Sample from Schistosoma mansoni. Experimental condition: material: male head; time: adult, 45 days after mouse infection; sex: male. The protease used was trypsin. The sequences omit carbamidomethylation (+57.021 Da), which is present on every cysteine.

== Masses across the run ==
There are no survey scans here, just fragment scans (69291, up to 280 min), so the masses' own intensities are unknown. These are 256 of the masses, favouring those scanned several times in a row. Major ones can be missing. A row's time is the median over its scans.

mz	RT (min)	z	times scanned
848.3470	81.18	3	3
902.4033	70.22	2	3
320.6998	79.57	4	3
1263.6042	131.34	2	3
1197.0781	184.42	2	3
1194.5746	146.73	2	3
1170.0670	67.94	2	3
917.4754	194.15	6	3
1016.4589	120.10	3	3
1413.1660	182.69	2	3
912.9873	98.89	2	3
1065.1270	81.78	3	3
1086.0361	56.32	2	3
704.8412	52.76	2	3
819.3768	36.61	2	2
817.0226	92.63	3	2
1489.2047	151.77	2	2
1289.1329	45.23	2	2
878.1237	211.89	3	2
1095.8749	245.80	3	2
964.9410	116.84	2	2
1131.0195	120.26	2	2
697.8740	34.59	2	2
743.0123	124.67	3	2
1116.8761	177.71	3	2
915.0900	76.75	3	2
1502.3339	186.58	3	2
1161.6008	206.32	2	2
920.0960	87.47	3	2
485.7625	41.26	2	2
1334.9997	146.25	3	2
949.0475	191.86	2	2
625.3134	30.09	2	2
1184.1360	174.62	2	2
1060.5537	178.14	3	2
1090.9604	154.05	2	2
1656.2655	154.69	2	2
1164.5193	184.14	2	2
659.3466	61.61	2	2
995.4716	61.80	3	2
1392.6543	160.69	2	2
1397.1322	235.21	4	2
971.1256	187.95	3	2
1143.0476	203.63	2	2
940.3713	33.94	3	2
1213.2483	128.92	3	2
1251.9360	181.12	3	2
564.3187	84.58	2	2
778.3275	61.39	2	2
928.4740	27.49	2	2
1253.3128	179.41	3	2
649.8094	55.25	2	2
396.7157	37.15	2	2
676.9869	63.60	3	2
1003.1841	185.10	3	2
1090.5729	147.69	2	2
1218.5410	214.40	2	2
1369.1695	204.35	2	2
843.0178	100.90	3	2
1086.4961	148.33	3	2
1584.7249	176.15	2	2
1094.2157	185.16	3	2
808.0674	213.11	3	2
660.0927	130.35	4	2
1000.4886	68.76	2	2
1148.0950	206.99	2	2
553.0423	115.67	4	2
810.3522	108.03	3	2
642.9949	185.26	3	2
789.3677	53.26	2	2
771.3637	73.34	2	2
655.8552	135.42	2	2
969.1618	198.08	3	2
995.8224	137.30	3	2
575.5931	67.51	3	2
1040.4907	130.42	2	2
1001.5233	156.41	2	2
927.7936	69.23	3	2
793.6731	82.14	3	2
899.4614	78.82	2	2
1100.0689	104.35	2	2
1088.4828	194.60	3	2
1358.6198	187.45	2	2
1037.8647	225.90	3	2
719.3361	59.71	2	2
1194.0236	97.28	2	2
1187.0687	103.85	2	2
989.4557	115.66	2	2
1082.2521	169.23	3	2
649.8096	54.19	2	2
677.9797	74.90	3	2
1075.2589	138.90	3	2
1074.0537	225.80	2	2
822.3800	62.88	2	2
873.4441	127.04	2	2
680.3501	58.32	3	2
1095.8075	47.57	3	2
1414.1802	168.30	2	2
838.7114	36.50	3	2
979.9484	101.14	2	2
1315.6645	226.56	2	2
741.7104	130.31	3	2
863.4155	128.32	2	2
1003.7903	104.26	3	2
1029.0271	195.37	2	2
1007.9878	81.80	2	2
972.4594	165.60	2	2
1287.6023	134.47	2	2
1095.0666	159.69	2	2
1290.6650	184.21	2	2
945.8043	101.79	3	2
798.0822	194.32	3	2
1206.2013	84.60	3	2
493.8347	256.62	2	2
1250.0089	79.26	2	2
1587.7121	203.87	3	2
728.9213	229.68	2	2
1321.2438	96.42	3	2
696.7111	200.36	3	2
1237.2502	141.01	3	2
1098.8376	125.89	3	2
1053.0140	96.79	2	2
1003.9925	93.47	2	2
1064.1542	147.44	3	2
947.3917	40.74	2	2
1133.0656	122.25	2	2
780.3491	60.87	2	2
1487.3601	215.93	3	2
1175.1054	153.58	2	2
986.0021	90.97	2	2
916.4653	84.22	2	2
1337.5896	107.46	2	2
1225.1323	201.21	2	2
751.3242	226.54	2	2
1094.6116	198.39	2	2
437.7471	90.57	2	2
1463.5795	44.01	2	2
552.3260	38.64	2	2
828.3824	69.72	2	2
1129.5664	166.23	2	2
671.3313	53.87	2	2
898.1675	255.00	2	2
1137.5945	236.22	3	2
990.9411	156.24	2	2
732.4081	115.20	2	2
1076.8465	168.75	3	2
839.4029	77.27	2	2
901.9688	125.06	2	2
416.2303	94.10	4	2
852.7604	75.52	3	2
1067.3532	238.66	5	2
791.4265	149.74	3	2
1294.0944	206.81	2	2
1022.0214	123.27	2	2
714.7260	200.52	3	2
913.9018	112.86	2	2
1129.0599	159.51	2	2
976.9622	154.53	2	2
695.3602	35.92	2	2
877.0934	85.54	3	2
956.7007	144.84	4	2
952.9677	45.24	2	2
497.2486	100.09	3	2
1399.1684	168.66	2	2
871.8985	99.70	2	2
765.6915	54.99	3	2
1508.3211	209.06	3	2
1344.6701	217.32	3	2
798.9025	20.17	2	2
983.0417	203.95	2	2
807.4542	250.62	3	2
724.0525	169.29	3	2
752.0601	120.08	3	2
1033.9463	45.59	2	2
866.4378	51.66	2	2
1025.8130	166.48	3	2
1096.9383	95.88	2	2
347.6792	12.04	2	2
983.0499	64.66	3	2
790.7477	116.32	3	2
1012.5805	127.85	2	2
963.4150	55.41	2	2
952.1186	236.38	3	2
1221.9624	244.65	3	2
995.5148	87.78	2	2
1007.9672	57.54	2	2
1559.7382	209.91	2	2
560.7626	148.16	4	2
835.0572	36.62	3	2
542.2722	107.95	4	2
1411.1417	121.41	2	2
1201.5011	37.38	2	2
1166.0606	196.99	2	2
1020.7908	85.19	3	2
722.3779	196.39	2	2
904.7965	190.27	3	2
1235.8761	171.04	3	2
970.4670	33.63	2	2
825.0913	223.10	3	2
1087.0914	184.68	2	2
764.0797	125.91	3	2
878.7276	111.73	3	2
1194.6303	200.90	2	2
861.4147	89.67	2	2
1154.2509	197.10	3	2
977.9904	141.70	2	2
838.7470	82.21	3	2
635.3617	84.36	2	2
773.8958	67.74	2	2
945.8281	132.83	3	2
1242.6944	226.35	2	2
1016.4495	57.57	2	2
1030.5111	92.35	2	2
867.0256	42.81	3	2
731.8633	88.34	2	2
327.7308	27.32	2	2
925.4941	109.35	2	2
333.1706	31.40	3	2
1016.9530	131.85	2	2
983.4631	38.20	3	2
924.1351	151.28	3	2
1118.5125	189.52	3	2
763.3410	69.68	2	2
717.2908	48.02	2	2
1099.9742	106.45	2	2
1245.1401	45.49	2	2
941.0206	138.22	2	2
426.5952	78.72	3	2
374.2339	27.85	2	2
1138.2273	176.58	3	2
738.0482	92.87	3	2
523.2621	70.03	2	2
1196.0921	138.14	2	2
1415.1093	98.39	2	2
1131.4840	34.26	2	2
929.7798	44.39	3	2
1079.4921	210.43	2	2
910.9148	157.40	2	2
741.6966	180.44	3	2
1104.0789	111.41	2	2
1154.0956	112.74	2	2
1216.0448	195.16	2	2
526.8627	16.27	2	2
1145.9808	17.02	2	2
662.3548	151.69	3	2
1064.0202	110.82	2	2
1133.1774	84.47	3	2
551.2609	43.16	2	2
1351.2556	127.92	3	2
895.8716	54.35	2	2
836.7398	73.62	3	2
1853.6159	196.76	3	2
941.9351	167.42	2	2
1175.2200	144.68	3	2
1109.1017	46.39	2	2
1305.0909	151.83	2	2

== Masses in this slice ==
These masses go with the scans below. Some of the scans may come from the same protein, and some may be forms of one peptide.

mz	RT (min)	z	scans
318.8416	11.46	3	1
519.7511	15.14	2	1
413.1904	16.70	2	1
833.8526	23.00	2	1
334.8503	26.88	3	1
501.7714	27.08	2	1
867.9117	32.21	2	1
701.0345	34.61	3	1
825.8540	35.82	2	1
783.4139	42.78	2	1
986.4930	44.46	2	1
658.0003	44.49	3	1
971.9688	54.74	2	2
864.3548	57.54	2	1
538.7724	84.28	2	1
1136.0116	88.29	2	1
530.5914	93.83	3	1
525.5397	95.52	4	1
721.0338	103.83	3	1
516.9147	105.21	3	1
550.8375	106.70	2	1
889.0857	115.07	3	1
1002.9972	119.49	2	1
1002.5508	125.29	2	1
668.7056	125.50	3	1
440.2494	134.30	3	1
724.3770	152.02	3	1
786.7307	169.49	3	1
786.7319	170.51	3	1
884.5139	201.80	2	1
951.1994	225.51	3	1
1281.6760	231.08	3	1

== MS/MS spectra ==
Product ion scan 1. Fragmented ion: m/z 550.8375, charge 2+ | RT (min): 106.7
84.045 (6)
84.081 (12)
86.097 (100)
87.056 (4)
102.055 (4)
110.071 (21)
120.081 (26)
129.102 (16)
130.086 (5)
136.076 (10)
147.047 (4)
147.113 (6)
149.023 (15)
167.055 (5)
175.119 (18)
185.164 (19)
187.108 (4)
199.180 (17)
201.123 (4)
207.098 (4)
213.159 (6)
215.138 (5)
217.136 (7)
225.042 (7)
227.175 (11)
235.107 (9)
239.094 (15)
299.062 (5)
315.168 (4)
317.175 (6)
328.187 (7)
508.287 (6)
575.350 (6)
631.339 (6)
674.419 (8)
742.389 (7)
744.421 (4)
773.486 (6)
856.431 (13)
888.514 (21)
Fragment assignments:
| m/z | ion |
|---|---|
| 175.12 | y1 |
| 575.35 | y5 |
| 674.42 | y6 |
| 773.49 | y7 |
| 888.51 | y8 |
| 213.16 | b2 |
| 328.19 | b3 |
| 185.16 | a2 |
| 187.11 | SV internal |
| 201.12 | VT internal |
| 86.10 | Imm-L/I |
First choice: IVDVVTSVLR
Confidence in the match: near certain

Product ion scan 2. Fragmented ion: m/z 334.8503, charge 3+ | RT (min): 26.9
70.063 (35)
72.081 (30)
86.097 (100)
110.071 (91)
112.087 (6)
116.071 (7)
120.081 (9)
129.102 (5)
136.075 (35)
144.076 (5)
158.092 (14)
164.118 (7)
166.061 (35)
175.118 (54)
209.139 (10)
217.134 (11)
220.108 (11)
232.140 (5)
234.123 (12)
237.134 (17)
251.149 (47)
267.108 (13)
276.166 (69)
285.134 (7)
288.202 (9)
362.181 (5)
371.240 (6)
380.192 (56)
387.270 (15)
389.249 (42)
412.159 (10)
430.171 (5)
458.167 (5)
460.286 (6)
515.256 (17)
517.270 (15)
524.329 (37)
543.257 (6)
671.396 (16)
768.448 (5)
Fragment assignments:
| m/z | ion |
|---|---|
| 175.12 | y1 |
| 276.17 | y2 |
| 389.25 | y3 |
| 460.29 | y4 |
| 251.15 | b2 |
| 380.19 | b3 |
| 543.26 | b4 |
| 158.09 | y1-NH3 |
| 371.24 | y3-H2O |
| 362.18 | b3-H2O |
| 515.26 | a4 |
| 267.11 | HE internal |
| 412.16 | HEY-H2O internal |
| 430.17 | HEY internal |
| 86.10 | Imm-L/I |
| 110.07 | Imm-H |
| 112.09 | Imm-R-NH3 |
| 136.08 | Imm-Y |
First choice: IHEYALTR
Confidence in the match: near certain

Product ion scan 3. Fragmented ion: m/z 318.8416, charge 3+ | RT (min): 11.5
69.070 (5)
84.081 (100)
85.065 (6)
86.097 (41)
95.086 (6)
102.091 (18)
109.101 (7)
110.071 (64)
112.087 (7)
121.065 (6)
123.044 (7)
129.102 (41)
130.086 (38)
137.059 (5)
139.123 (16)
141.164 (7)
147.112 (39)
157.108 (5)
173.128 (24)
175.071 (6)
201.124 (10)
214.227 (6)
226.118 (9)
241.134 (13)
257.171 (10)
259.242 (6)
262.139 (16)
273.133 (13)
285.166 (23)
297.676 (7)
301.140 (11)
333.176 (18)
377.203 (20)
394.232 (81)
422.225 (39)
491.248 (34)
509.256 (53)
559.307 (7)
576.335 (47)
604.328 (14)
Fragment assignments:
| m/z | ion |
|---|---|
| 147.11 | y1 |
| 262.14 | y2 |
| 333.18 | y3 |
| 285.17 | b2 |
| 422.23 | b3 |
| 509.26 | b4 |
| 129.10 | y1-H2O |
| 130.09 | y1-NH3 |
| 491.25 | b4-H2O |
| 604.33 | b5-H2O |
| 257.17 | a2 |
| 394.23 | a3 |
| 173.13 | SL-CO internal |
| 201.12 | SL internal |
| 84.08 | Imm-K-NH3 |
| 86.10 | Imm-L/I |
| 110.07 | Imm-H |
| 112.09 | Imm-R-NH3 |
First choice: RQHSLADK
Confidence in the match: near certain

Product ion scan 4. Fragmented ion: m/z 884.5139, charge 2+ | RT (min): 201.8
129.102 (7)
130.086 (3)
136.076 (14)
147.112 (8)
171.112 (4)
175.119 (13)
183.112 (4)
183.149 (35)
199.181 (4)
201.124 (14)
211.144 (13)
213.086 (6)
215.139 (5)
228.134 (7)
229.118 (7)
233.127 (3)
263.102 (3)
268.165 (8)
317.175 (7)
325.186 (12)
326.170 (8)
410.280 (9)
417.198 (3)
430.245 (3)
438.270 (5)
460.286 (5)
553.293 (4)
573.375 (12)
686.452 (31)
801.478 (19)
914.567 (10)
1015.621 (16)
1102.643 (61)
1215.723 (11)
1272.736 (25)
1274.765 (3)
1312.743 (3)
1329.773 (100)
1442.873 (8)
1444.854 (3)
Fragment assignments:
| m/z | ion |
|---|---|
| 175.12 | y1 |
| 460.29 | y4 |
| 573.38 | y5 |
| 686.45 | y6 |
| 801.48 | y7 |
| 914.57 | y8 |
| 1015.62 | y9 |
| 1102.64 | y10 |
| 1215.72 | y11 |
| 1272.74 | y12 |
| 1329.77 | y13 |
| 1442.87 | y14 |
| 229.12 | b2 |
| 326.17 | b3 |
| 553.29 | b6 |
| 1312.74 | y13-NH3 |
| 201.12 | a2 |
| 171.11 | LG internal |
| 183.15 | PL-CO internal |
| 211.14 | PL internal |
| 213.09 | DP internal |
| 215.14 | TL internal |
| 228.13 | LGG internal |
| 268.17 | PLG internal |
| 325.19 | PLGG internal |
| 417.20 | STLD internal |
| 438.27 | PLGGL internal |
First choice: IDPLGGLSTLDILTAIR
Confidence in the match: near certain

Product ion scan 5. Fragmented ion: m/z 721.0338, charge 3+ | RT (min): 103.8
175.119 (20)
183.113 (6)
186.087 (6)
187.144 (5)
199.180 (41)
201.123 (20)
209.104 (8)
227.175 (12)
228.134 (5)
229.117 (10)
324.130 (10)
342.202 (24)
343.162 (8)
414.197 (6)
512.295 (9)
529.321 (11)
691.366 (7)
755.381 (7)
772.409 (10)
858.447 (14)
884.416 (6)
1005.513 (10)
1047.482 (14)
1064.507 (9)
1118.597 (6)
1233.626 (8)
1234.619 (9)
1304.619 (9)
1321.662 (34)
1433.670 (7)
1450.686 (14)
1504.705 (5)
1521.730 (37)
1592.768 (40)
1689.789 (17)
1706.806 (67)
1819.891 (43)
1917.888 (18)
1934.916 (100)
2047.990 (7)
Fragment assignments:
| m/z | ion |
|---|---|
| 175.12 | y1 |
| 529.32 | y4 |
| 772.41 | y6 |
| 1064.51 | y8 |
| 1234.62 | y10 |
| 1321.66 | y11 |
| 1450.69 | y12 |
| 1521.73 | y13 |
| 1592.77 | y14 |
| 1706.81 | y15 |
| 1819.89 | y16 |
| 1934.92 | y17 |
| 2047.99 | y18 |
| 227.18 | b2 |
| 342.20 | b3 |
| 512.30 | y4-NH3 |
| 755.38 | y6-NH3 |
| 884.42 | y7-NH3 |
| 1047.48 | y8-NH3 |
| 1304.62 | y11-NH3 |
| 1433.67 | y12-NH3 |
| 1504.71 | y13-NH3 |
| 1689.79 | y15-NH3 |
| 1917.89 | y17-NH3 |
| 199.18 | a2 |
| 186.09 | NA internal |
| 201.12 | ID-CO internal |
| 228.13 | IN internal |
| 229.12 | ID internal |
| 343.16 | DIN internal |
| 414.20 | DINA internal |
First choice: LIDINAAESGIYENEPTRR
Confidence in the match: near certain

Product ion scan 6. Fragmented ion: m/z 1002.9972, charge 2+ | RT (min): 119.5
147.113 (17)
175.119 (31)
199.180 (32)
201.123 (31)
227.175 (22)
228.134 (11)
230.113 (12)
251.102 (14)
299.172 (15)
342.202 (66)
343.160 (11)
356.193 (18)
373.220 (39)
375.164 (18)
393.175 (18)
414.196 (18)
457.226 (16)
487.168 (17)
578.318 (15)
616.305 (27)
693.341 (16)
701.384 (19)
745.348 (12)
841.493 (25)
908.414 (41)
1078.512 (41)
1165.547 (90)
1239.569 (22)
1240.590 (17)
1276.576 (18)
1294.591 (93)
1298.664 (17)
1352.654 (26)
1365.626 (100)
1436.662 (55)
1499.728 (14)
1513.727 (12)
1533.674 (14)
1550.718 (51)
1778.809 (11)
Relative to scan 5, this peptide measures about 156.10 Da lighter. Recurring here: scan 5's b2, b3 and y1. Moved by the same mass: scan 5's y4 to 373.22 (y3 here), y6 to 616.31 (y5 here), y8 to 908.41 (y7 here), y10 to 1078.51 (y9 here), y11 to 1165.55 (y10 here).
Fragment assignments:
| m/z | ion |
|---|---|
| 175.12 | y1 |
| 373.22 | y3 |
| 616.31 | y5 |
| 745.35 | y6 |
| 908.41 | y7 |
| 1078.51 | y9 |
| 1165.55 | y10 |
| 1294.59 | y11 |
| 1365.63 | y12 |
| 1436.66 | y13 |
| 1550.72 | y14 |
| 1778.81 | y16 |
| 227.18 | b2 |
| 342.20 | b3 |
| 356.19 | y3-NH3 |
| 1276.58 | y11-H2O |
| 1533.67 | y14-NH3 |
| 199.18 | a2 |
| 228.13 | IN internal |
| 299.17 | INA internal |
| 343.16 | DIN internal |
| 414.20 | DINA internal |
First choice: LIDINAAESGIYENEPTR
Confidence in the match: near certain

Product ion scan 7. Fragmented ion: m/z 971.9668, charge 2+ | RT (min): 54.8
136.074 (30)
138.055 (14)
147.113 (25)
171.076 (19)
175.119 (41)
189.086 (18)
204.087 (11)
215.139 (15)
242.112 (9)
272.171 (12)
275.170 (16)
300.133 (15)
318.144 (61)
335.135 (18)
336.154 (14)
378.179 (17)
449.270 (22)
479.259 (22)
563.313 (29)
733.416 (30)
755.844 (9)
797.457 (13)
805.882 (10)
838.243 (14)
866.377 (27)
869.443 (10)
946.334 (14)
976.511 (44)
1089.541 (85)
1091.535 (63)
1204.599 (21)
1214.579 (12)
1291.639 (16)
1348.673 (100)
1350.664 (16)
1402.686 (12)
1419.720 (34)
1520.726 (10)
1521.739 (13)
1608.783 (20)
Fragment assignments:
| m/z | ion |
|---|---|
| 147.11 | y1 |
| 449.27 | y4 |
| 563.31 | y5 |
| 733.42 | y7 |
| 976.51 | y9 |
| 1091.54 | y10 |
| 1204.60 | y11 |
| 1291.64 | y12 |
| 1348.67 | y13 |
| 1419.72 | y14 |
| 1520.73 | y15 |
| 189.09 | b2 |
| 336.15 | b3 |
| 1402.69 | y14-NH3 |
| 171.08 | b2-H2O |
| 318.14 | b3-H2O |
| 1521.74 | y15+i |
First choice: STFSTAGSLDNEGLNSSKK
Confidence in the match: near certain

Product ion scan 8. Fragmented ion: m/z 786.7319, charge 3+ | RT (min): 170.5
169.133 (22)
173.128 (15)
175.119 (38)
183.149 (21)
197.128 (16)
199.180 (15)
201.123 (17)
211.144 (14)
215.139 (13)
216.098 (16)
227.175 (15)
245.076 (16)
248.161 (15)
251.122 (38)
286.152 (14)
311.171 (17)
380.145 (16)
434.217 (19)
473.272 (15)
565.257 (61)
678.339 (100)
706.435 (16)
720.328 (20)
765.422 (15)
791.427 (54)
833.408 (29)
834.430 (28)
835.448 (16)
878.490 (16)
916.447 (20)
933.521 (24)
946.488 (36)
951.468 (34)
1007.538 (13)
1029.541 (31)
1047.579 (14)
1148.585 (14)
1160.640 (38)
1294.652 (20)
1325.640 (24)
Fragment assignments:
| m/z | ion |
|---|---|
| 175.12 | y1 |
| 434.22 | y3 |
| 565.26 | y4 |
| 678.34 | y5 |
| 791.43 | y6 |
| 1148.59 | y9 |
| 211.14 | b2 |
| 833.41 | b7 |
| 946.49 | b8 |
| 1325.64 | b11 |
| 286.15 | y2-NH3 |
| 1029.54 | b9-H2O |
| 183.15 | a2 |
| 197.13 | IT-H2O internal |
| 199.18 | LI-CO internal |
| 215.14 | IT internal |
| 227.18 | LI internal |
| 245.08 | DE internal |
| 380.15 | TYD internal |
| 720.33 | PIHNEE internal |
First choice: IPIHNEEITYDELILMMQR
Confidence in the match: near certain

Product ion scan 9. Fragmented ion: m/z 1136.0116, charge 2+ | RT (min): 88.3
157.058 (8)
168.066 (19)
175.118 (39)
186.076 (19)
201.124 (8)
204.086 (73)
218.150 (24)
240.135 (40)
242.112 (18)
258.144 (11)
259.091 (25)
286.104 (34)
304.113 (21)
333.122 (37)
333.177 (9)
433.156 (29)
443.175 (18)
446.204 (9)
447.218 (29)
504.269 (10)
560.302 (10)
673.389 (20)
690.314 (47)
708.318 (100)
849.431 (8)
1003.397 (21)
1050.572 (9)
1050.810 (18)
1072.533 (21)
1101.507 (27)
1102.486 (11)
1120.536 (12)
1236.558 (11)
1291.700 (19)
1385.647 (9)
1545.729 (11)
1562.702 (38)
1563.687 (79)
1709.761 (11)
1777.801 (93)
Fragment assignments:
| m/z | ion |
|---|---|
| 218.15 | y2 |
| 333.18 | y3 |
| 447.22 | y4 |
| 560.30 | y5 |
| 673.39 | y6 |
| 1120.54 | y10 |
| 1562.70 | y14 |
| 1709.76 | y15 |
| 304.11 | b3 |
| 433.16 | b4 |
| 708.32 | b6 |
| 201.12 | y2-NH3 |
| 157.06 | b2-H2O |
| 286.10 | b3-H2O |
| 690.31 | b6-H2O |
| 443.18 | PETD internal |
First choice: SSEEKFPETDCSAELINDAK isolated at M+1
Confidence in the match: near certain

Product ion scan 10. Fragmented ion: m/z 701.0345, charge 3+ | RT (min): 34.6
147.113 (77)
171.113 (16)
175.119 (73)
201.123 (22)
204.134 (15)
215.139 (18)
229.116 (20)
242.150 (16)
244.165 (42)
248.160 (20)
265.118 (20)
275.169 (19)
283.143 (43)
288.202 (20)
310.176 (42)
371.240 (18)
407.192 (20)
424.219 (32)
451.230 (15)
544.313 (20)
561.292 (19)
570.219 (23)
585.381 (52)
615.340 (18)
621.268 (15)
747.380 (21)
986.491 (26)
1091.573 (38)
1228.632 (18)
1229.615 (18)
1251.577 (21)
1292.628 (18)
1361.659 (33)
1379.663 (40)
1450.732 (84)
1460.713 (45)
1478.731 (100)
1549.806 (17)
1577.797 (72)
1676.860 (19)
Fragment assignments:
| m/z | ion |
|---|---|
| 147.11 | y1 |
| 310.18 | y2 |
| 424.22 | y3 |
| 986.49 | y19^2 |
| 1292.63 | b13 |
| 1379.66 | b14 |
| 1478.73 | b15 |
| 1577.80 | b16 |
| 1676.86 | b17 |
| 407.19 | y3-NH3 |
| 1361.66 | b14-H2O |
| 1460.71 | b15-H2O |
| 1450.73 | a15 |
| 1549.81 | a16 |
| 171.11 | GL internal |
First choice: KGLGGETRPSHGDSVVVNYK isolated at M+1
Confidence in the match: very likely

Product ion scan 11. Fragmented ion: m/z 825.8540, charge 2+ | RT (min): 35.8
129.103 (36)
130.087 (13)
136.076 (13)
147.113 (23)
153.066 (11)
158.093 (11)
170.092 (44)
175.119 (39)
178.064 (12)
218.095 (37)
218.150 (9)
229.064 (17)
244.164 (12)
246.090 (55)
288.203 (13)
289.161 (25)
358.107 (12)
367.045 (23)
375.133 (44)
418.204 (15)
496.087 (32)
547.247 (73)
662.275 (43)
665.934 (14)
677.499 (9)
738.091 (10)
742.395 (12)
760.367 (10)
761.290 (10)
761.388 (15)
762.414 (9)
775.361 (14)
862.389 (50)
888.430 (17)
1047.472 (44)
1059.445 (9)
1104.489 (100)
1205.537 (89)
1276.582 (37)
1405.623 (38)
Fragment assignments:
| m/z | ion |
|---|---|
| 175.12 | y1 |
| 289.16 | y2 |
| 418.20 | y3 |
| 547.25 | y4 |
| 662.28 | y5 |
| 775.36 | y6 |
| 862.39 | y7 |
| 1047.47 | y9 |
| 1104.49 | y10 |
| 1205.54 | y11 |
| 1276.58 | y12 |
| 1405.62 | y13 |
| 246.09 | b2 |
| 375.13 | b3 |
| 158.09 | y1-NH3 |
| 229.06 | b2-NH3 |
| 358.11 | b3-NH3 |
| 218.10 | a2 |
First choice: NMEATGGQSIDEENR
Confidence in the match: near certain

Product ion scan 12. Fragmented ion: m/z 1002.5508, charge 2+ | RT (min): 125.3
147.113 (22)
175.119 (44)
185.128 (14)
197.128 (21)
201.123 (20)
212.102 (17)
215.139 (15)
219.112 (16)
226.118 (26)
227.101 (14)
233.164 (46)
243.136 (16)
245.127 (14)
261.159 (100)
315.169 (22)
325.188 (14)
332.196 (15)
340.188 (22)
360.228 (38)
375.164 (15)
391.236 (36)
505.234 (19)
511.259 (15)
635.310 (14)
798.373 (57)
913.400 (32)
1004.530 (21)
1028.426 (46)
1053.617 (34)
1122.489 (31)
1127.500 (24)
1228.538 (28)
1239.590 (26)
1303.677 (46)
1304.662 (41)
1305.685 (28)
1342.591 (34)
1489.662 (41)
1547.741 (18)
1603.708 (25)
Fragment assignments:
| m/z | ion |
|---|---|
| 147.11 | y1 |
| 391.24 | y3 |
| 1303.68 | y11 |
| 261.16 | b2 |
| 360.23 | b3 |
| 233.16 | a2 |
| 340.19 | PEI internal |
First choice: IFVVNKPEILQCTAPFK
Confidence in the match: very likely

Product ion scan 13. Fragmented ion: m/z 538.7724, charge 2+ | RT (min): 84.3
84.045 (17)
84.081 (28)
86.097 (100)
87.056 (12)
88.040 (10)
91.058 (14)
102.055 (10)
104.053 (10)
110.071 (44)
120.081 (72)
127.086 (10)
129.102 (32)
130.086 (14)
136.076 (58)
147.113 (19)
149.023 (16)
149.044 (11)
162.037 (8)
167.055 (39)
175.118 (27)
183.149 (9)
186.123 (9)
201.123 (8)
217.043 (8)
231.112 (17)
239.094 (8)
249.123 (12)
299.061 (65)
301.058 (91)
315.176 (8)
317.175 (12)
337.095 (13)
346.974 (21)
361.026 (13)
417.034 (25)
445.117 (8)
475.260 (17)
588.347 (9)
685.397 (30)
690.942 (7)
Fragment assignments:
| m/z | ion |
|---|---|
| 175.12 | y1 |
| 475.26 | y4 |
| 588.35 | y5 |
| 685.40 | y6 |
| 102.06 | a1 |
| 249.12 | a2 |
| 84.05 | Imm-E-H2O |
| 86.10 | Imm-L/I |
| 87.06 | Imm-N |
| 88.04 | Imm-D |
| 120.08 | Imm-F |
First choice: EFDPLSNVR
Confidence in the match: near certain

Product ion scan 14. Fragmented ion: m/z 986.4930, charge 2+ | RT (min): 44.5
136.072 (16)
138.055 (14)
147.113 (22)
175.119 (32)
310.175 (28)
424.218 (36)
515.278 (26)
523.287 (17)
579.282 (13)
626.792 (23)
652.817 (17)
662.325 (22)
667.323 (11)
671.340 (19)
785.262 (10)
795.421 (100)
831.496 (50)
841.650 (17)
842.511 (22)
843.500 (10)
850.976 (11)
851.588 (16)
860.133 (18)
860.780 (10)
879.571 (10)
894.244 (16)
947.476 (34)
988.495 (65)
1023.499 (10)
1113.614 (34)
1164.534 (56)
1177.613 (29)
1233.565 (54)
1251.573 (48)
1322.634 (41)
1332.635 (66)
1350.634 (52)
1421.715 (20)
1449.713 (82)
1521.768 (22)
Fragment assignments:
| m/z | ion |
|---|---|
| 147.11 | y1 |
| 310.18 | y2 |
| 424.22 | y3 |
| 523.29 | y4 |
| 671.34 | b7 |
| 1164.53 | b12 |
| 1251.57 | b13 |
| 1350.63 | b14 |
| 1449.71 | b15 |
| 1233.57 | b13-H2O |
| 1332.64 | b14-H2O |
| 1322.63 | a14 |
| 1421.72 | a15 |
First choice: GLGGETRPSHGDSVVVNYK
Confidence in the match: very likely

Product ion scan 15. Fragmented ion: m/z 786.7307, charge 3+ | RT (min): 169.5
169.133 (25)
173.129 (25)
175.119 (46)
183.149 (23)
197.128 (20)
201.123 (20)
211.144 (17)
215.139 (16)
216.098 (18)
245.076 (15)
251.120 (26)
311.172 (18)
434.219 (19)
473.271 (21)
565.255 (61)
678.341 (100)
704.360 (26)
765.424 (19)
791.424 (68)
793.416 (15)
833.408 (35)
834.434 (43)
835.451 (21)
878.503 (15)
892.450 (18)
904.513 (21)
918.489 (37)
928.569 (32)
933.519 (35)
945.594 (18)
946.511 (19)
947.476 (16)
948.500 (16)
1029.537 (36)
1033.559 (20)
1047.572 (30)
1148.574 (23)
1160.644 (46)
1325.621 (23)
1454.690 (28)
The same precursor as scan 8. Recurring here: scan 8's b7, b11, y1, y3, y4, y5, y6 and y9.
Fragment assignments:
| m/z | ion |
|---|---|
| 175.12 | y1 |
| 434.22 | y3 |
| 565.26 | y4 |
| 678.34 | y5 |
| 791.42 | y6 |
| 904.51 | y7 |
| 1033.56 | y8 |
| 1148.57 | y9 |
| 892.45 | y14^2 |
| 211.14 | b2 |
| 704.36 | b6 |
| 833.41 | b7 |
| 946.51 | b8 |
| 1325.62 | b11 |
| 1454.69 | b12 |
| 1029.54 | b9-H2O |
| 183.15 | a2 |
| 197.13 | IT-H2O internal |
| 215.14 | IT internal |
| 245.08 | DE internal |
First choice: IPIHNEEITYDELILMMQR
Confidence in the match: near certain

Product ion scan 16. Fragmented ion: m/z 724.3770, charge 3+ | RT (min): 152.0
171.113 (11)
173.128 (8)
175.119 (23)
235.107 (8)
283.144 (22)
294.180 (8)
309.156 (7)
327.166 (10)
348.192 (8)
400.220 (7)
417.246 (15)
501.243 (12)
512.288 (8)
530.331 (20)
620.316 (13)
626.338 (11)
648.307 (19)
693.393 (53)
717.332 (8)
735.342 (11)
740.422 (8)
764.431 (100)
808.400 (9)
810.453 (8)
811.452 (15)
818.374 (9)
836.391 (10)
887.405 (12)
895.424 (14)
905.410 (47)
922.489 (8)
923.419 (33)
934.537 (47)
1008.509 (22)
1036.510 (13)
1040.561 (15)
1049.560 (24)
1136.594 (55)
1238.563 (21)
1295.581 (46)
Fragment assignments: nothing assigned
First choice: unidentified

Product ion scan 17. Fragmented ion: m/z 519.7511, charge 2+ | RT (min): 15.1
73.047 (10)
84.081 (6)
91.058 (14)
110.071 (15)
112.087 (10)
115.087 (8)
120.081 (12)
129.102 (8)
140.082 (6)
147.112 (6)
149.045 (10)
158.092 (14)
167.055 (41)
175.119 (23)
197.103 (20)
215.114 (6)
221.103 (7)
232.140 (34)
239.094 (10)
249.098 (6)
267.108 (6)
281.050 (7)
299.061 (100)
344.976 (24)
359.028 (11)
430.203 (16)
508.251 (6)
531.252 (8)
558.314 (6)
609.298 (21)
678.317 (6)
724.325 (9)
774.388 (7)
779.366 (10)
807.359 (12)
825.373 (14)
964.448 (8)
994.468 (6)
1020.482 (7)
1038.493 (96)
Fragment assignments:
| m/z | ion |
|---|---|
| 175.12 | y1 |
| 232.14 | y2 |
| 508.25 | y4 |
| 609.30 | y5 |
| 724.33 | y6 |
| 825.37 | y7 |
| 430.20 | b4 |
| 531.25 | b5 |
| 678.32 | b6 |
| 807.36 | b7 |
| 158.09 | y1-NH3 |
| 215.11 | y2-NH3 |
| 964.45 | y8-NH3 |
| 197.10 | b2-NH3 |
| 779.37 | a7 |
| 1038.49 | precursor |
| 112.09 | Imm-R-NH3 |
| 120.08 | Imm-F |
First choice: GRTDTFEGR
Confidence in the match: near certain

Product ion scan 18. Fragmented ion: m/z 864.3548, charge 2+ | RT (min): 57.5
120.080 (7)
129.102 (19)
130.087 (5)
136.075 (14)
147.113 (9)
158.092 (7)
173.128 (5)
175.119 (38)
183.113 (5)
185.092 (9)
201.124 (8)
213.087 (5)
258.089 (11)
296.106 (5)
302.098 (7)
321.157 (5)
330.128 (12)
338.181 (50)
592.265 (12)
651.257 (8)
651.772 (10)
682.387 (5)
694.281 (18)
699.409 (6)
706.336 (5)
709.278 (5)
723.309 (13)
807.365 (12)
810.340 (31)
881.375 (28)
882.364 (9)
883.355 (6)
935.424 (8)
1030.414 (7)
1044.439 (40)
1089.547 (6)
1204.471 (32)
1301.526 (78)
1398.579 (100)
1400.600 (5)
Fragment assignments:
| m/z | ion |
|---|---|
| 175.12 | y1 |
| 592.27 | y5 |
| 723.31 | y6 |
| 810.34 | y7 |
| 881.38 | y8 |
| 1044.44 | y9 |
| 1204.47 | y10 |
| 1301.53 | y11 |
| 1398.58 | y12 |
| 330.13 | b3 |
| 158.09 | y1-NH3 |
| 185.09 | DP-CO internal |
| 213.09 | DP internal |
| 258.09 | PC internal |
| 136.08 | Imm-Y |
First choice: VDDPPCYASMSNSER
Confidence in the match: near certain

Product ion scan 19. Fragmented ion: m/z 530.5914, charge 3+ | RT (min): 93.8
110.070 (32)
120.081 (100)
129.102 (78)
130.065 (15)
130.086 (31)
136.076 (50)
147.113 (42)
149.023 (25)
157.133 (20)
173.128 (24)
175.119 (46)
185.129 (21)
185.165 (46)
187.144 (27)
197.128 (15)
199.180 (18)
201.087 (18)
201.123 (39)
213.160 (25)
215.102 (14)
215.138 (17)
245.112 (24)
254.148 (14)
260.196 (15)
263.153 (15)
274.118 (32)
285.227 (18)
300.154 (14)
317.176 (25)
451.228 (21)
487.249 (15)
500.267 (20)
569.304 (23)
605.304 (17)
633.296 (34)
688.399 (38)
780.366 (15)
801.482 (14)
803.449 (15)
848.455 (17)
Fragment assignments:
| m/z | ion |
|---|---|
| 147.11 | y1 |
| 633.30 | b5 |
| 780.37 | b6 |
| 129.10 | y1-H2O |
| 130.09 | y1-NH3 |
| 605.30 | a5 |
| 300.15 | AID internal |
| 120.08 | Imm-F |
| 136.08 | Imm-Y |
First choice: REEFAFAIDSYNK
Confidence in the match: very likely

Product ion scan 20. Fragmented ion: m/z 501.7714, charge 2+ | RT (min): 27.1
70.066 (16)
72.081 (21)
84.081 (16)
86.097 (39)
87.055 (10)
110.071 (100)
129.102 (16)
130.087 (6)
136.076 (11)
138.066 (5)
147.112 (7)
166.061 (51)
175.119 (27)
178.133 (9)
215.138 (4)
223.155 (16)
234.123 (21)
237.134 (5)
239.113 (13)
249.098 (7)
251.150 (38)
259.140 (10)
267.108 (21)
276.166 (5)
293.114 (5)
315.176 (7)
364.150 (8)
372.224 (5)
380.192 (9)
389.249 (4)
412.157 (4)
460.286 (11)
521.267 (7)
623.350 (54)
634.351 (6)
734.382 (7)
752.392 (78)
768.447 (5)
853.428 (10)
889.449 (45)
Same neutral mass as scan 2, at another charge and at about the same time. The peaks in common include scan 2's b2, b3, y1, y2, y3 and y4.
Fragment assignments:
| m/z | ion |
|---|---|
| 175.12 | y1 |
| 276.17 | y2 |
| 389.25 | y3 |
| 460.29 | y4 |
| 623.35 | y5 |
| 752.39 | y6 |
| 889.45 | y7 |
| 251.15 | b2 |
| 380.19 | b3 |
| 259.14 | y2-NH3 |
| 372.22 | y3-NH3 |
| 734.38 | y6-H2O |
| 223.16 | a2 |
| 215.14 | LT internal |
| 239.11 | HE-CO internal |
| 249.10 | HE-H2O internal |
| 267.11 | HE internal |
| 293.11 | EY internal |
| 364.15 | EYA internal |
| 86.10 | Imm-L/I |
| 110.07 | Imm-H |
| 136.08 | Imm-Y |
First choice: IHEYALTR
Confidence in the match: near certain

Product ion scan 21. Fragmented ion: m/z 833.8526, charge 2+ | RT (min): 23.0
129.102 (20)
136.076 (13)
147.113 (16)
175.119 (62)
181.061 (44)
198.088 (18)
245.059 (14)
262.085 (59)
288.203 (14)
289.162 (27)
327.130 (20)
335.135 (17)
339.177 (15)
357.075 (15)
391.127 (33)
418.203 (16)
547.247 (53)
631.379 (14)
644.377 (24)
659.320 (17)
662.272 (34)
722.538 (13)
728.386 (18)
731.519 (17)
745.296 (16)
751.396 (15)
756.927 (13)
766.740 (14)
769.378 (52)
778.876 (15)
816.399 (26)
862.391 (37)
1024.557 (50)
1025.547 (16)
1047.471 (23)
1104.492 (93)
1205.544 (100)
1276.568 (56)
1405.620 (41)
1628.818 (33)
Relative to scan 11, the neutral mass is about 16.00 Da heavier. The peaks in common include scan 11's y4, y5, y7, y9, y10, y11, y12 and y13. Shifted by that mass: that scan's b2 to 262.09, b3 to 391.13.
Fragment assignments:
| m/z | ion |
|---|---|
| 175.12 | y1 |
| 289.16 | y2 |
| 418.20 | y3 |
| 547.25 | y4 |
| 662.27 | y5 |
| 862.39 | y7 |
| 1047.47 | y9 |
| 1104.49 | y10 |
| 1205.54 | y11 |
| 1276.57 | y12 |
| 1405.62 | y13 |
| 262.09 | b2 |
| 391.13 | b3 |
| 198.09 | b2-CH4SO |
| 245.06 | b2-NH3 |
| 327.13 | b3-CH4SO |
First choice: NM(ox)EATGGQSIDEENR
Confidence in the match: near certain

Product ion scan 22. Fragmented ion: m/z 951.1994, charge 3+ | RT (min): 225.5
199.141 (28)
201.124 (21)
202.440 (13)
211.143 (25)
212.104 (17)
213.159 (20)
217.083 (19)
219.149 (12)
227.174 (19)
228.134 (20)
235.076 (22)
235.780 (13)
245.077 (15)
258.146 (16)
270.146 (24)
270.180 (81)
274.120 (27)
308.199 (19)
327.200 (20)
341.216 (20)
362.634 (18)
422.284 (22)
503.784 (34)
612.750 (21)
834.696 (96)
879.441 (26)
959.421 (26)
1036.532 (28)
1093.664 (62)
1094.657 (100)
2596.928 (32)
Fragment assignments: nothing assigned
First choice: no reliable match

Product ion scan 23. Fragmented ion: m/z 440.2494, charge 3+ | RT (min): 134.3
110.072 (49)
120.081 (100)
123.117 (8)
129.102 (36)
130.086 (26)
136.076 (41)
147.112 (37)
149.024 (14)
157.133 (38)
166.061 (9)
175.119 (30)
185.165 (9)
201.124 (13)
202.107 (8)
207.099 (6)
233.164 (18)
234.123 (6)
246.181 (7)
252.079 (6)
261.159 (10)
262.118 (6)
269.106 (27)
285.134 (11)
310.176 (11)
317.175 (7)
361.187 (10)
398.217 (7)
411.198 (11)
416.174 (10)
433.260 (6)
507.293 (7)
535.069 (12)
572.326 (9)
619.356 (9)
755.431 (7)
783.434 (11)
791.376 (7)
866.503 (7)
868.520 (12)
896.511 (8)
Fragment assignments:
| m/z | ion |
|---|---|
| 147.11 | y1 |
| 246.18 | y2 |
| 507.29 | y4 |
| 866.50 | y7 |
| 129.10 | y1-H2O |
| 130.09 | y1-NH3 |
| 157.13 | a2 |
| 233.16 | FL-CO internal |
| 234.12 | NF-CO internal |
| 261.16 | FL internal |
| 262.12 | NF internal |
| 269.11 | MH internal |
| 285.13 | HF internal |
| 361.19 | VNF internal |
| 398.22 | HFL internal |
| 416.17 | MHF internal |
| 110.07 | Imm-H |
| 120.08 | Imm-F |
First choice: AIMHFLVNFVK
Confidence in the match: very likely

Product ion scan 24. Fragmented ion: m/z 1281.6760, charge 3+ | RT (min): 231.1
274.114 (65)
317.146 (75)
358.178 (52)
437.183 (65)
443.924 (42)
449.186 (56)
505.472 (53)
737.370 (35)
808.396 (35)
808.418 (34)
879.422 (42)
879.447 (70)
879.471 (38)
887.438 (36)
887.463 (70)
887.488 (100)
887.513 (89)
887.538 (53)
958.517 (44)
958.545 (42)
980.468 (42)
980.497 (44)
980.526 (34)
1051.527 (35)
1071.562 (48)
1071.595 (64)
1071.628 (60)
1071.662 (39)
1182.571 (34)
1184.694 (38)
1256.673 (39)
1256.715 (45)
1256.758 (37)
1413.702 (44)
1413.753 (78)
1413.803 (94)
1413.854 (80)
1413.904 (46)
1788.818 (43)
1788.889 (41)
Fragment assignments:
| m/z | ion |
|---|---|
| 887.49 | y9 |
| 958.55 | y10 |
| 1071.63 | y11 |
| 1184.69 | y12 |
| 1413.80 | y15 |
| 317.15 | b4 |
First choice: TTGGIFVTNPGASHLTCFLDQVLGTALLAAGALAITDR
Confidence in the match: toss-up

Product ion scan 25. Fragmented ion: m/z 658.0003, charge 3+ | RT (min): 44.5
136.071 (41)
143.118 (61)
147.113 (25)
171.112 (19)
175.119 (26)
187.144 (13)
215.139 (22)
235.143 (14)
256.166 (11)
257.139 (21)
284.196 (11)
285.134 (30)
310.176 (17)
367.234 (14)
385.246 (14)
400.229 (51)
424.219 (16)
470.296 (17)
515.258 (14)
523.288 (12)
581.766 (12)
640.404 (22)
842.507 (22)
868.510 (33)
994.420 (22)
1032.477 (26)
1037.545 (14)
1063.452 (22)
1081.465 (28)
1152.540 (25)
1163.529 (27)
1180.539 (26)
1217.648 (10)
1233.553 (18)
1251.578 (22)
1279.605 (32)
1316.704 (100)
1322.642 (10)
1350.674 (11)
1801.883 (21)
The same neutral mass as scan 14, in a different charge state and at about the same time. The peaks in common include scan 14's b13, y1, y2, y3 and y4.
Fragment assignments:
| m/z | ion |
|---|---|
| 147.11 | y1 |
| 310.18 | y2 |
| 424.22 | y3 |
| 523.29 | y4 |
| 1801.88 | y17 |
| 171.11 | b2 |
| 1251.58 | b13 |
| 1032.48 | b11-NH3 |
| 1233.55 | b13-H2O |
| 143.12 | a2 |
| 385.25 | SVVV internal |
First choice: GLGGETRPSHGDSVVVNYK
Confidence in the match: very likely

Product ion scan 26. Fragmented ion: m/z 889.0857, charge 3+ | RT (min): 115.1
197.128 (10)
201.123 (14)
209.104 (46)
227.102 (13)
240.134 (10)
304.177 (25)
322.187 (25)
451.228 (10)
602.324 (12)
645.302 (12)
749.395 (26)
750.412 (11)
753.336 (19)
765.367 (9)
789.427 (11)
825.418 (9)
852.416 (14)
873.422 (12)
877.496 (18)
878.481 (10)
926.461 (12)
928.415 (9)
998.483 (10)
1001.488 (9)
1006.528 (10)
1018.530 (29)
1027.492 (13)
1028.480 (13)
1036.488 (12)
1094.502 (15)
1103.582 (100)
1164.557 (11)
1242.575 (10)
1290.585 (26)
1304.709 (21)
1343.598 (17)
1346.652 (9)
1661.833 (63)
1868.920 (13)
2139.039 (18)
Fragment assignments:
| m/z | ion |
|---|---|
| 602.32 | y5 |
| 749.40 | y6 |
| 877.50 | y7 |
| 1006.53 | y8 |
| 1103.58 | y9 |
| 1346.65 | y11 |
| 926.46 | y16^2 |
| 1036.49 | y18^2 |
| 240.13 | b4^2 |
| 928.42 | b9 |
| 1027.49 | b10 |
| 201.12 | a2 |
First choice: LDIHDGYGGVYENEPEKFENIAR
Confidence in the match: near certain

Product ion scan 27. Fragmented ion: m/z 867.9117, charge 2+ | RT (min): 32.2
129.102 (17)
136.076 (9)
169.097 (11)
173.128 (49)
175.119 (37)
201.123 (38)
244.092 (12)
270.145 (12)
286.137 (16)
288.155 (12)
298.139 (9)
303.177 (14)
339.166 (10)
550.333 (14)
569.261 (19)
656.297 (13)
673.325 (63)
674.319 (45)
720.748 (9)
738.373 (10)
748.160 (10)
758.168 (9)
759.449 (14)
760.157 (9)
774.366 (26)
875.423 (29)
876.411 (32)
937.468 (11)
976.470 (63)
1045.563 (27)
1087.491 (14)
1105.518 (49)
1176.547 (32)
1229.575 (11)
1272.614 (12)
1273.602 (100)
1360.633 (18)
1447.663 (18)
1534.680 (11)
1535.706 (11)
Fragment assignments:
| m/z | ion |
|---|---|
| 175.12 | y1 |
| 303.18 | y2 |
| 673.33 | y6 |
| 774.37 | y7 |
| 875.42 | y8 |
| 976.47 | y9 |
| 1105.52 | y10 |
| 1176.55 | y11 |
| 1273.60 | y12 |
| 1360.63 | y13 |
| 1447.66 | y14 |
| 201.12 | b2 |
| 288.16 | b3 |
| 656.30 | y6-NH3 |
| 1087.49 | y10-H2O |
| 270.15 | b3-H2O |
| 173.13 | a2 |
| 169.10 | PA internal |
| 298.14 | PAQ(deam) internal |
First choice: SISSSPAQ(deam)TTTPSGEQR
Confidence in the match: near certain

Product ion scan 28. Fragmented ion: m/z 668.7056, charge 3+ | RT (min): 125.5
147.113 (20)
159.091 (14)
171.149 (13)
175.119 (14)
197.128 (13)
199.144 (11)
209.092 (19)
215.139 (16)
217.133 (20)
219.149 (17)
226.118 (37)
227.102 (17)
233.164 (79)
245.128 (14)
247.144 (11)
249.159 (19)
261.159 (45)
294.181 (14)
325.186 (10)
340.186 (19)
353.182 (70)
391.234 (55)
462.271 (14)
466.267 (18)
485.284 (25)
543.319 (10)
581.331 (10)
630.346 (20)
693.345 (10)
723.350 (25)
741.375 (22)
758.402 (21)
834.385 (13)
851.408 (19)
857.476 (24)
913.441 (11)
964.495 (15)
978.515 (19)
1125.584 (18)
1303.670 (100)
Same neutral mass as scan 12, in a different charge state and at about the same time. Recurring here: that scan's b2, y1, y3 and y11.
Fragment assignments:
| m/z | ion |
|---|---|
| 147.11 | y1 |
| 294.18 | y2 |
| 391.23 | y3 |
| 462.27 | y4 |
| 723.35 | y6 |
| 851.41 | y7 |
| 964.50 | y8 |
| 1303.67 | y11 |
| 261.16 | b2 |
| 834.39 | y7-NH3 |
| 233.16 | a2 |
| 171.15 | VV-CO internal |
| 199.14 | VV internal |
| 209.09 | PE-H2O internal |
| 217.13 | PF-CO internal |
| 219.15 | FV-CO internal |
| 227.10 | PE internal |
| 245.13 | PF internal |
| 247.14 | FV internal |
| 340.19 | PEI internal |
| 581.33 | PEILQ internal |
First choice: IFVVNKPEILQCTAPFK
Confidence in the match: near certain

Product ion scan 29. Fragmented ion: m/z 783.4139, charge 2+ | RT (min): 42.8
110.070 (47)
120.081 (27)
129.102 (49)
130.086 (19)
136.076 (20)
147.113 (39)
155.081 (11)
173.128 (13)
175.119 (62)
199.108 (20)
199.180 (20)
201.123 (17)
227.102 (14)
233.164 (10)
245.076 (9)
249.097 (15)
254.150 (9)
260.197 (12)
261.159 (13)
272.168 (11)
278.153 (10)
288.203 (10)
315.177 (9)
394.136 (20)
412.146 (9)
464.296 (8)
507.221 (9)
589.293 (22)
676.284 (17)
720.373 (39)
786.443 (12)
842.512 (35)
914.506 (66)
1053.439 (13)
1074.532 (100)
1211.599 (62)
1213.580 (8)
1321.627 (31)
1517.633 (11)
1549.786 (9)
Fragment assignments:
| m/z | ion |
|---|---|
| 175.12 | y1 |
| 288.20 | y2 |
| 786.44 | y6 |
| 914.51 | y8 |
| 1074.53 | y9 |
| 1211.60 | y10 |
| 1321.63 | y11-H2O |
| 199.18 | a2 |
| 110.07 | Imm-H |
First choice: IIQHCGAQQELLR
Confidence in the match: near certain

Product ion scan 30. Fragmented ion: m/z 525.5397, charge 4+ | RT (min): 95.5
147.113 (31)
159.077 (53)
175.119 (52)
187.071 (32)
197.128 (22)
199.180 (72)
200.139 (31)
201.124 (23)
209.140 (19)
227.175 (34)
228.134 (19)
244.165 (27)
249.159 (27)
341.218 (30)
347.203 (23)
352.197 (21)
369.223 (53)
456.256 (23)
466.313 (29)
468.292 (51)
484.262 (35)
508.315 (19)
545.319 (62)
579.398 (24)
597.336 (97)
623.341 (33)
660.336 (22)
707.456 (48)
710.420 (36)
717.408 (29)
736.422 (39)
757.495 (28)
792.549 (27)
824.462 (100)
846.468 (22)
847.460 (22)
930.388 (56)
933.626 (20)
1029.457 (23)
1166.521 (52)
Fragment assignments:
| m/z | ion |
|---|---|
| 175.12 | y1 |
| 347.20 | y3 |
| 484.26 | y4 |
| 930.39 | y8 |
| 1029.46 | y9 |
| 1166.52 | y10 |
| 466.31 | b4 |
| 579.40 | b5 |
| 707.46 | b6 |
| 933.63 | b8 |
| 341.22 | VLQ internal |
First choice: RPLVLQLIHVDESDHATR
Confidence in the match: near certain

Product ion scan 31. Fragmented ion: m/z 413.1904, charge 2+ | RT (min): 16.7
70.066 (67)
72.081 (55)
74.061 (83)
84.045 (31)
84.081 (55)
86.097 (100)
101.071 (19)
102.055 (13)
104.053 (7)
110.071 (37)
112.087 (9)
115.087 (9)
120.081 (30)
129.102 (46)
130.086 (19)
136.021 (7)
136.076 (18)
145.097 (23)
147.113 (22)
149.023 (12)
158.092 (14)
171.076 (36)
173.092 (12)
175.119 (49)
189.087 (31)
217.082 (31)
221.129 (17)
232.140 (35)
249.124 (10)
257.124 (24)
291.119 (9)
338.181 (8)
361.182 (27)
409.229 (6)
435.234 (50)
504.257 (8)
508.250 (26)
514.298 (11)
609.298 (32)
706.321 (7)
Relative to scan 17, the neutral mass is about 213.12 Da lighter. Shared peaks include that scan's y1, y2, y4 and y5. Moved by the same mass: scan 17's b4 to 217.08 (b2 here).
Fragment assignments:
| m/z | ion |
|---|---|
| 175.12 | y1 |
| 232.14 | y2 |
| 361.18 | y3 |
| 508.25 | y4 |
| 609.30 | y5 |
| 217.08 | b2 |
| 158.09 | y1-NH3 |
| 74.06 | a1 |
| 189.09 | a2 |
| 84.05 | Imm-E-H2O |
| 102.06 | Imm-E |
| 112.09 | Imm-R-NH3 |
| 120.08 | Imm-F |
First choice: TDTFEGR
Confidence in the match: near certain

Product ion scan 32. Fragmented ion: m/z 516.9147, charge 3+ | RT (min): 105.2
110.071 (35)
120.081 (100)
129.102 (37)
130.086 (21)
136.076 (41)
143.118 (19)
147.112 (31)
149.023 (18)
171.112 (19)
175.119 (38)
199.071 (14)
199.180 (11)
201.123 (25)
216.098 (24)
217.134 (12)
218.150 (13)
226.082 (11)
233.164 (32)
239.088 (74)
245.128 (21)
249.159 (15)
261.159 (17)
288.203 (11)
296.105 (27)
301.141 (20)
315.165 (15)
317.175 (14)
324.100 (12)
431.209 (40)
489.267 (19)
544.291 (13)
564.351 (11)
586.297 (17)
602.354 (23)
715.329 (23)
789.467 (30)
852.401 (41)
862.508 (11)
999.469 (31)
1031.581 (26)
Fragment assignments:
| m/z | ion |
|---|---|
| 175.12 | y1 |
| 586.30 | y4 |
| 715.33 | y5 |
| 852.40 | y6 |
| 999.47 | y7 |
| 110.07 | Imm-H |
| 120.08 | Imm-F |
| 136.08 | Imm-Y |
First choice: ICYIFHETFYR
Confidence in the match: near certain

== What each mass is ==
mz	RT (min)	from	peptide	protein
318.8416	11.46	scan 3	RQHSLADK	Putative aquaporin-3 (G4V740)
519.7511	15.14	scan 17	GRTDTFEGR	Putative aquaporin-3 (G4V740)
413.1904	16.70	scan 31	TDTFEGR	Putative aquaporin-3 (G4V740)
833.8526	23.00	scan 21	NM(ox)EATGGQSIDEENR	LIM zinc-binding domain-containing protein (A0A3Q0KKZ5)
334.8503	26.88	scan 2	IHEYALTR	Putative aquaporin-3 (G4V740)
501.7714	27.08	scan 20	IHEYALTR	Putative aquaporin-3 (G4V740)
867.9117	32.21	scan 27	SISSSPAQ(deam)TTTPSGEQR	Putative aquaporin-3 (G4V740)
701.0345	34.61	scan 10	KGLGGETRPSHGDSVVVNYK isolated at M+1	peptidylprolyl isomerase (A0A3Q0KES4)
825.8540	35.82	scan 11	NMEATGGQSIDEENR	LIM zinc-binding domain-containing protein (A0A3Q0KKZ5)
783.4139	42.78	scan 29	IIQHCGAQQELLR	dynamin GTPase (G4V9Q0)
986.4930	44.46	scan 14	GLGGETRPSHGDSVVVNYK	peptidylprolyl isomerase (A0A3Q0KES4)
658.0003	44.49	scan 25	GLGGETRPSHGDSVVVNYK	peptidylprolyl isomerase (A0A3Q0KES4)
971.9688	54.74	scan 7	STFSTAGSLDNEGLNSSKK	Sugar nucleotide epimerase related (A0A3Q0KQB7)
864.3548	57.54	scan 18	VDDPPCYASMSNSER	peptidylprolyl isomerase (A0A3Q0KES4)
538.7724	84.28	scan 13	EFDPLSNVR	Sugar nucleotide epimerase related (A0A3Q0KQB7)
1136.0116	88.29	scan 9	SSEEKFPETDCSAELINDAK isolated at M+1	peptidylprolyl isomerase (A0A3Q0KES4)
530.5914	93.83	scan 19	REEFAFAIDSYNK	peptidylprolyl isomerase (A0A3Q0KES4)
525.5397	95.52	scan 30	RPLVLQLIHVDESDHATR	dynamin GTPase (G4V9Q0)
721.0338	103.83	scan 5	LIDINAAESGIYENEPTRR	LIM zinc-binding domain-containing protein (A0A3Q0KKZ5)
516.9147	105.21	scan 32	ICYIFHETFYR	dynamin GTPase (G4V9Q0)
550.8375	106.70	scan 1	IVDVVTSVLR	dynamin GTPase (G4V9Q0)
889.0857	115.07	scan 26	LDIHDGYGGVYENEPEKFENIAR	LIM zinc-binding domain-containing protein (A0A3Q0KKZ5)
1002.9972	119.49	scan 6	LIDINAAESGIYENEPTR	LIM zinc-binding domain-containing protein (A0A3Q0KKZ5)
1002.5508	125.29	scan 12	IFVVNKPEILQCTAPFK	Sugar nucleotide epimerase related (A0A3Q0KQB7)
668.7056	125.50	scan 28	IFVVNKPEILQCTAPFK	Sugar nucleotide epimerase related (A0A3Q0KQB7)
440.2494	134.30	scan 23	AIMHFLVNFVK	dynamin GTPase (G4V9Q0)
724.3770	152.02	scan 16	not assigned	-
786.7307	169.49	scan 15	IPIHNEEITYDELILMMQR	Sugar nucleotide epimerase related (A0A3Q0KQB7)
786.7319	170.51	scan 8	IPIHNEEITYDELILMMQR	Sugar nucleotide epimerase related (A0A3Q0KQB7)
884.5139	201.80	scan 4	IDPLGGLSTLDILTAIR	dynamin GTPase (G4V9Q0)
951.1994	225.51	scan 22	not assigned	-
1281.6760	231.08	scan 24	TTGGIFVTNPGASHLTCFLDQVLGTALLAAGALAITDR (uncertain)	Putative aquaporin-3 (G4V740), if the peptide is right

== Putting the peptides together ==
- Scans 1, 4, 23, 29, 30 and 32: 6 peptides of dynamin GTPase (G4V9Q0). These scans cover residues 61-78, 364-374, 379-395, 440-452, 460-469 and 622-632 of its 689 residues.
- Scans 2, 3, 17, 20, 27 and 31: 5 peptides of Putative aquaporin-3 (G4V740). These scans cover residues 2-10, 14-21, 138-145 and 283-299 of its 317 residues. Scan 24 may belong here too.
- Scans 5, 6, 11, 21 and 26: 4 peptides of LIM zinc-binding domain-containing protein (A0A3Q0KKZ5). These scans cover residues 175-189, 232-254 and 292-310 of its 445 residues.
- Scans 7, 8, 12, 13, 15 and 28: 4 peptides of Sugar nucleotide epimerase related (A0A3Q0KQB7). These scans cover residues 20-38, 84-100, 173-181 and 219-237 of its 512 residues.
- Scans 9, 10, 14, 18, 19 and 25: 5 peptides of peptidylprolyl isomerase (A0A3Q0KES4). These scans cover residues 71-90, 165-179, 196-208 and 223-242 of its 394 residues.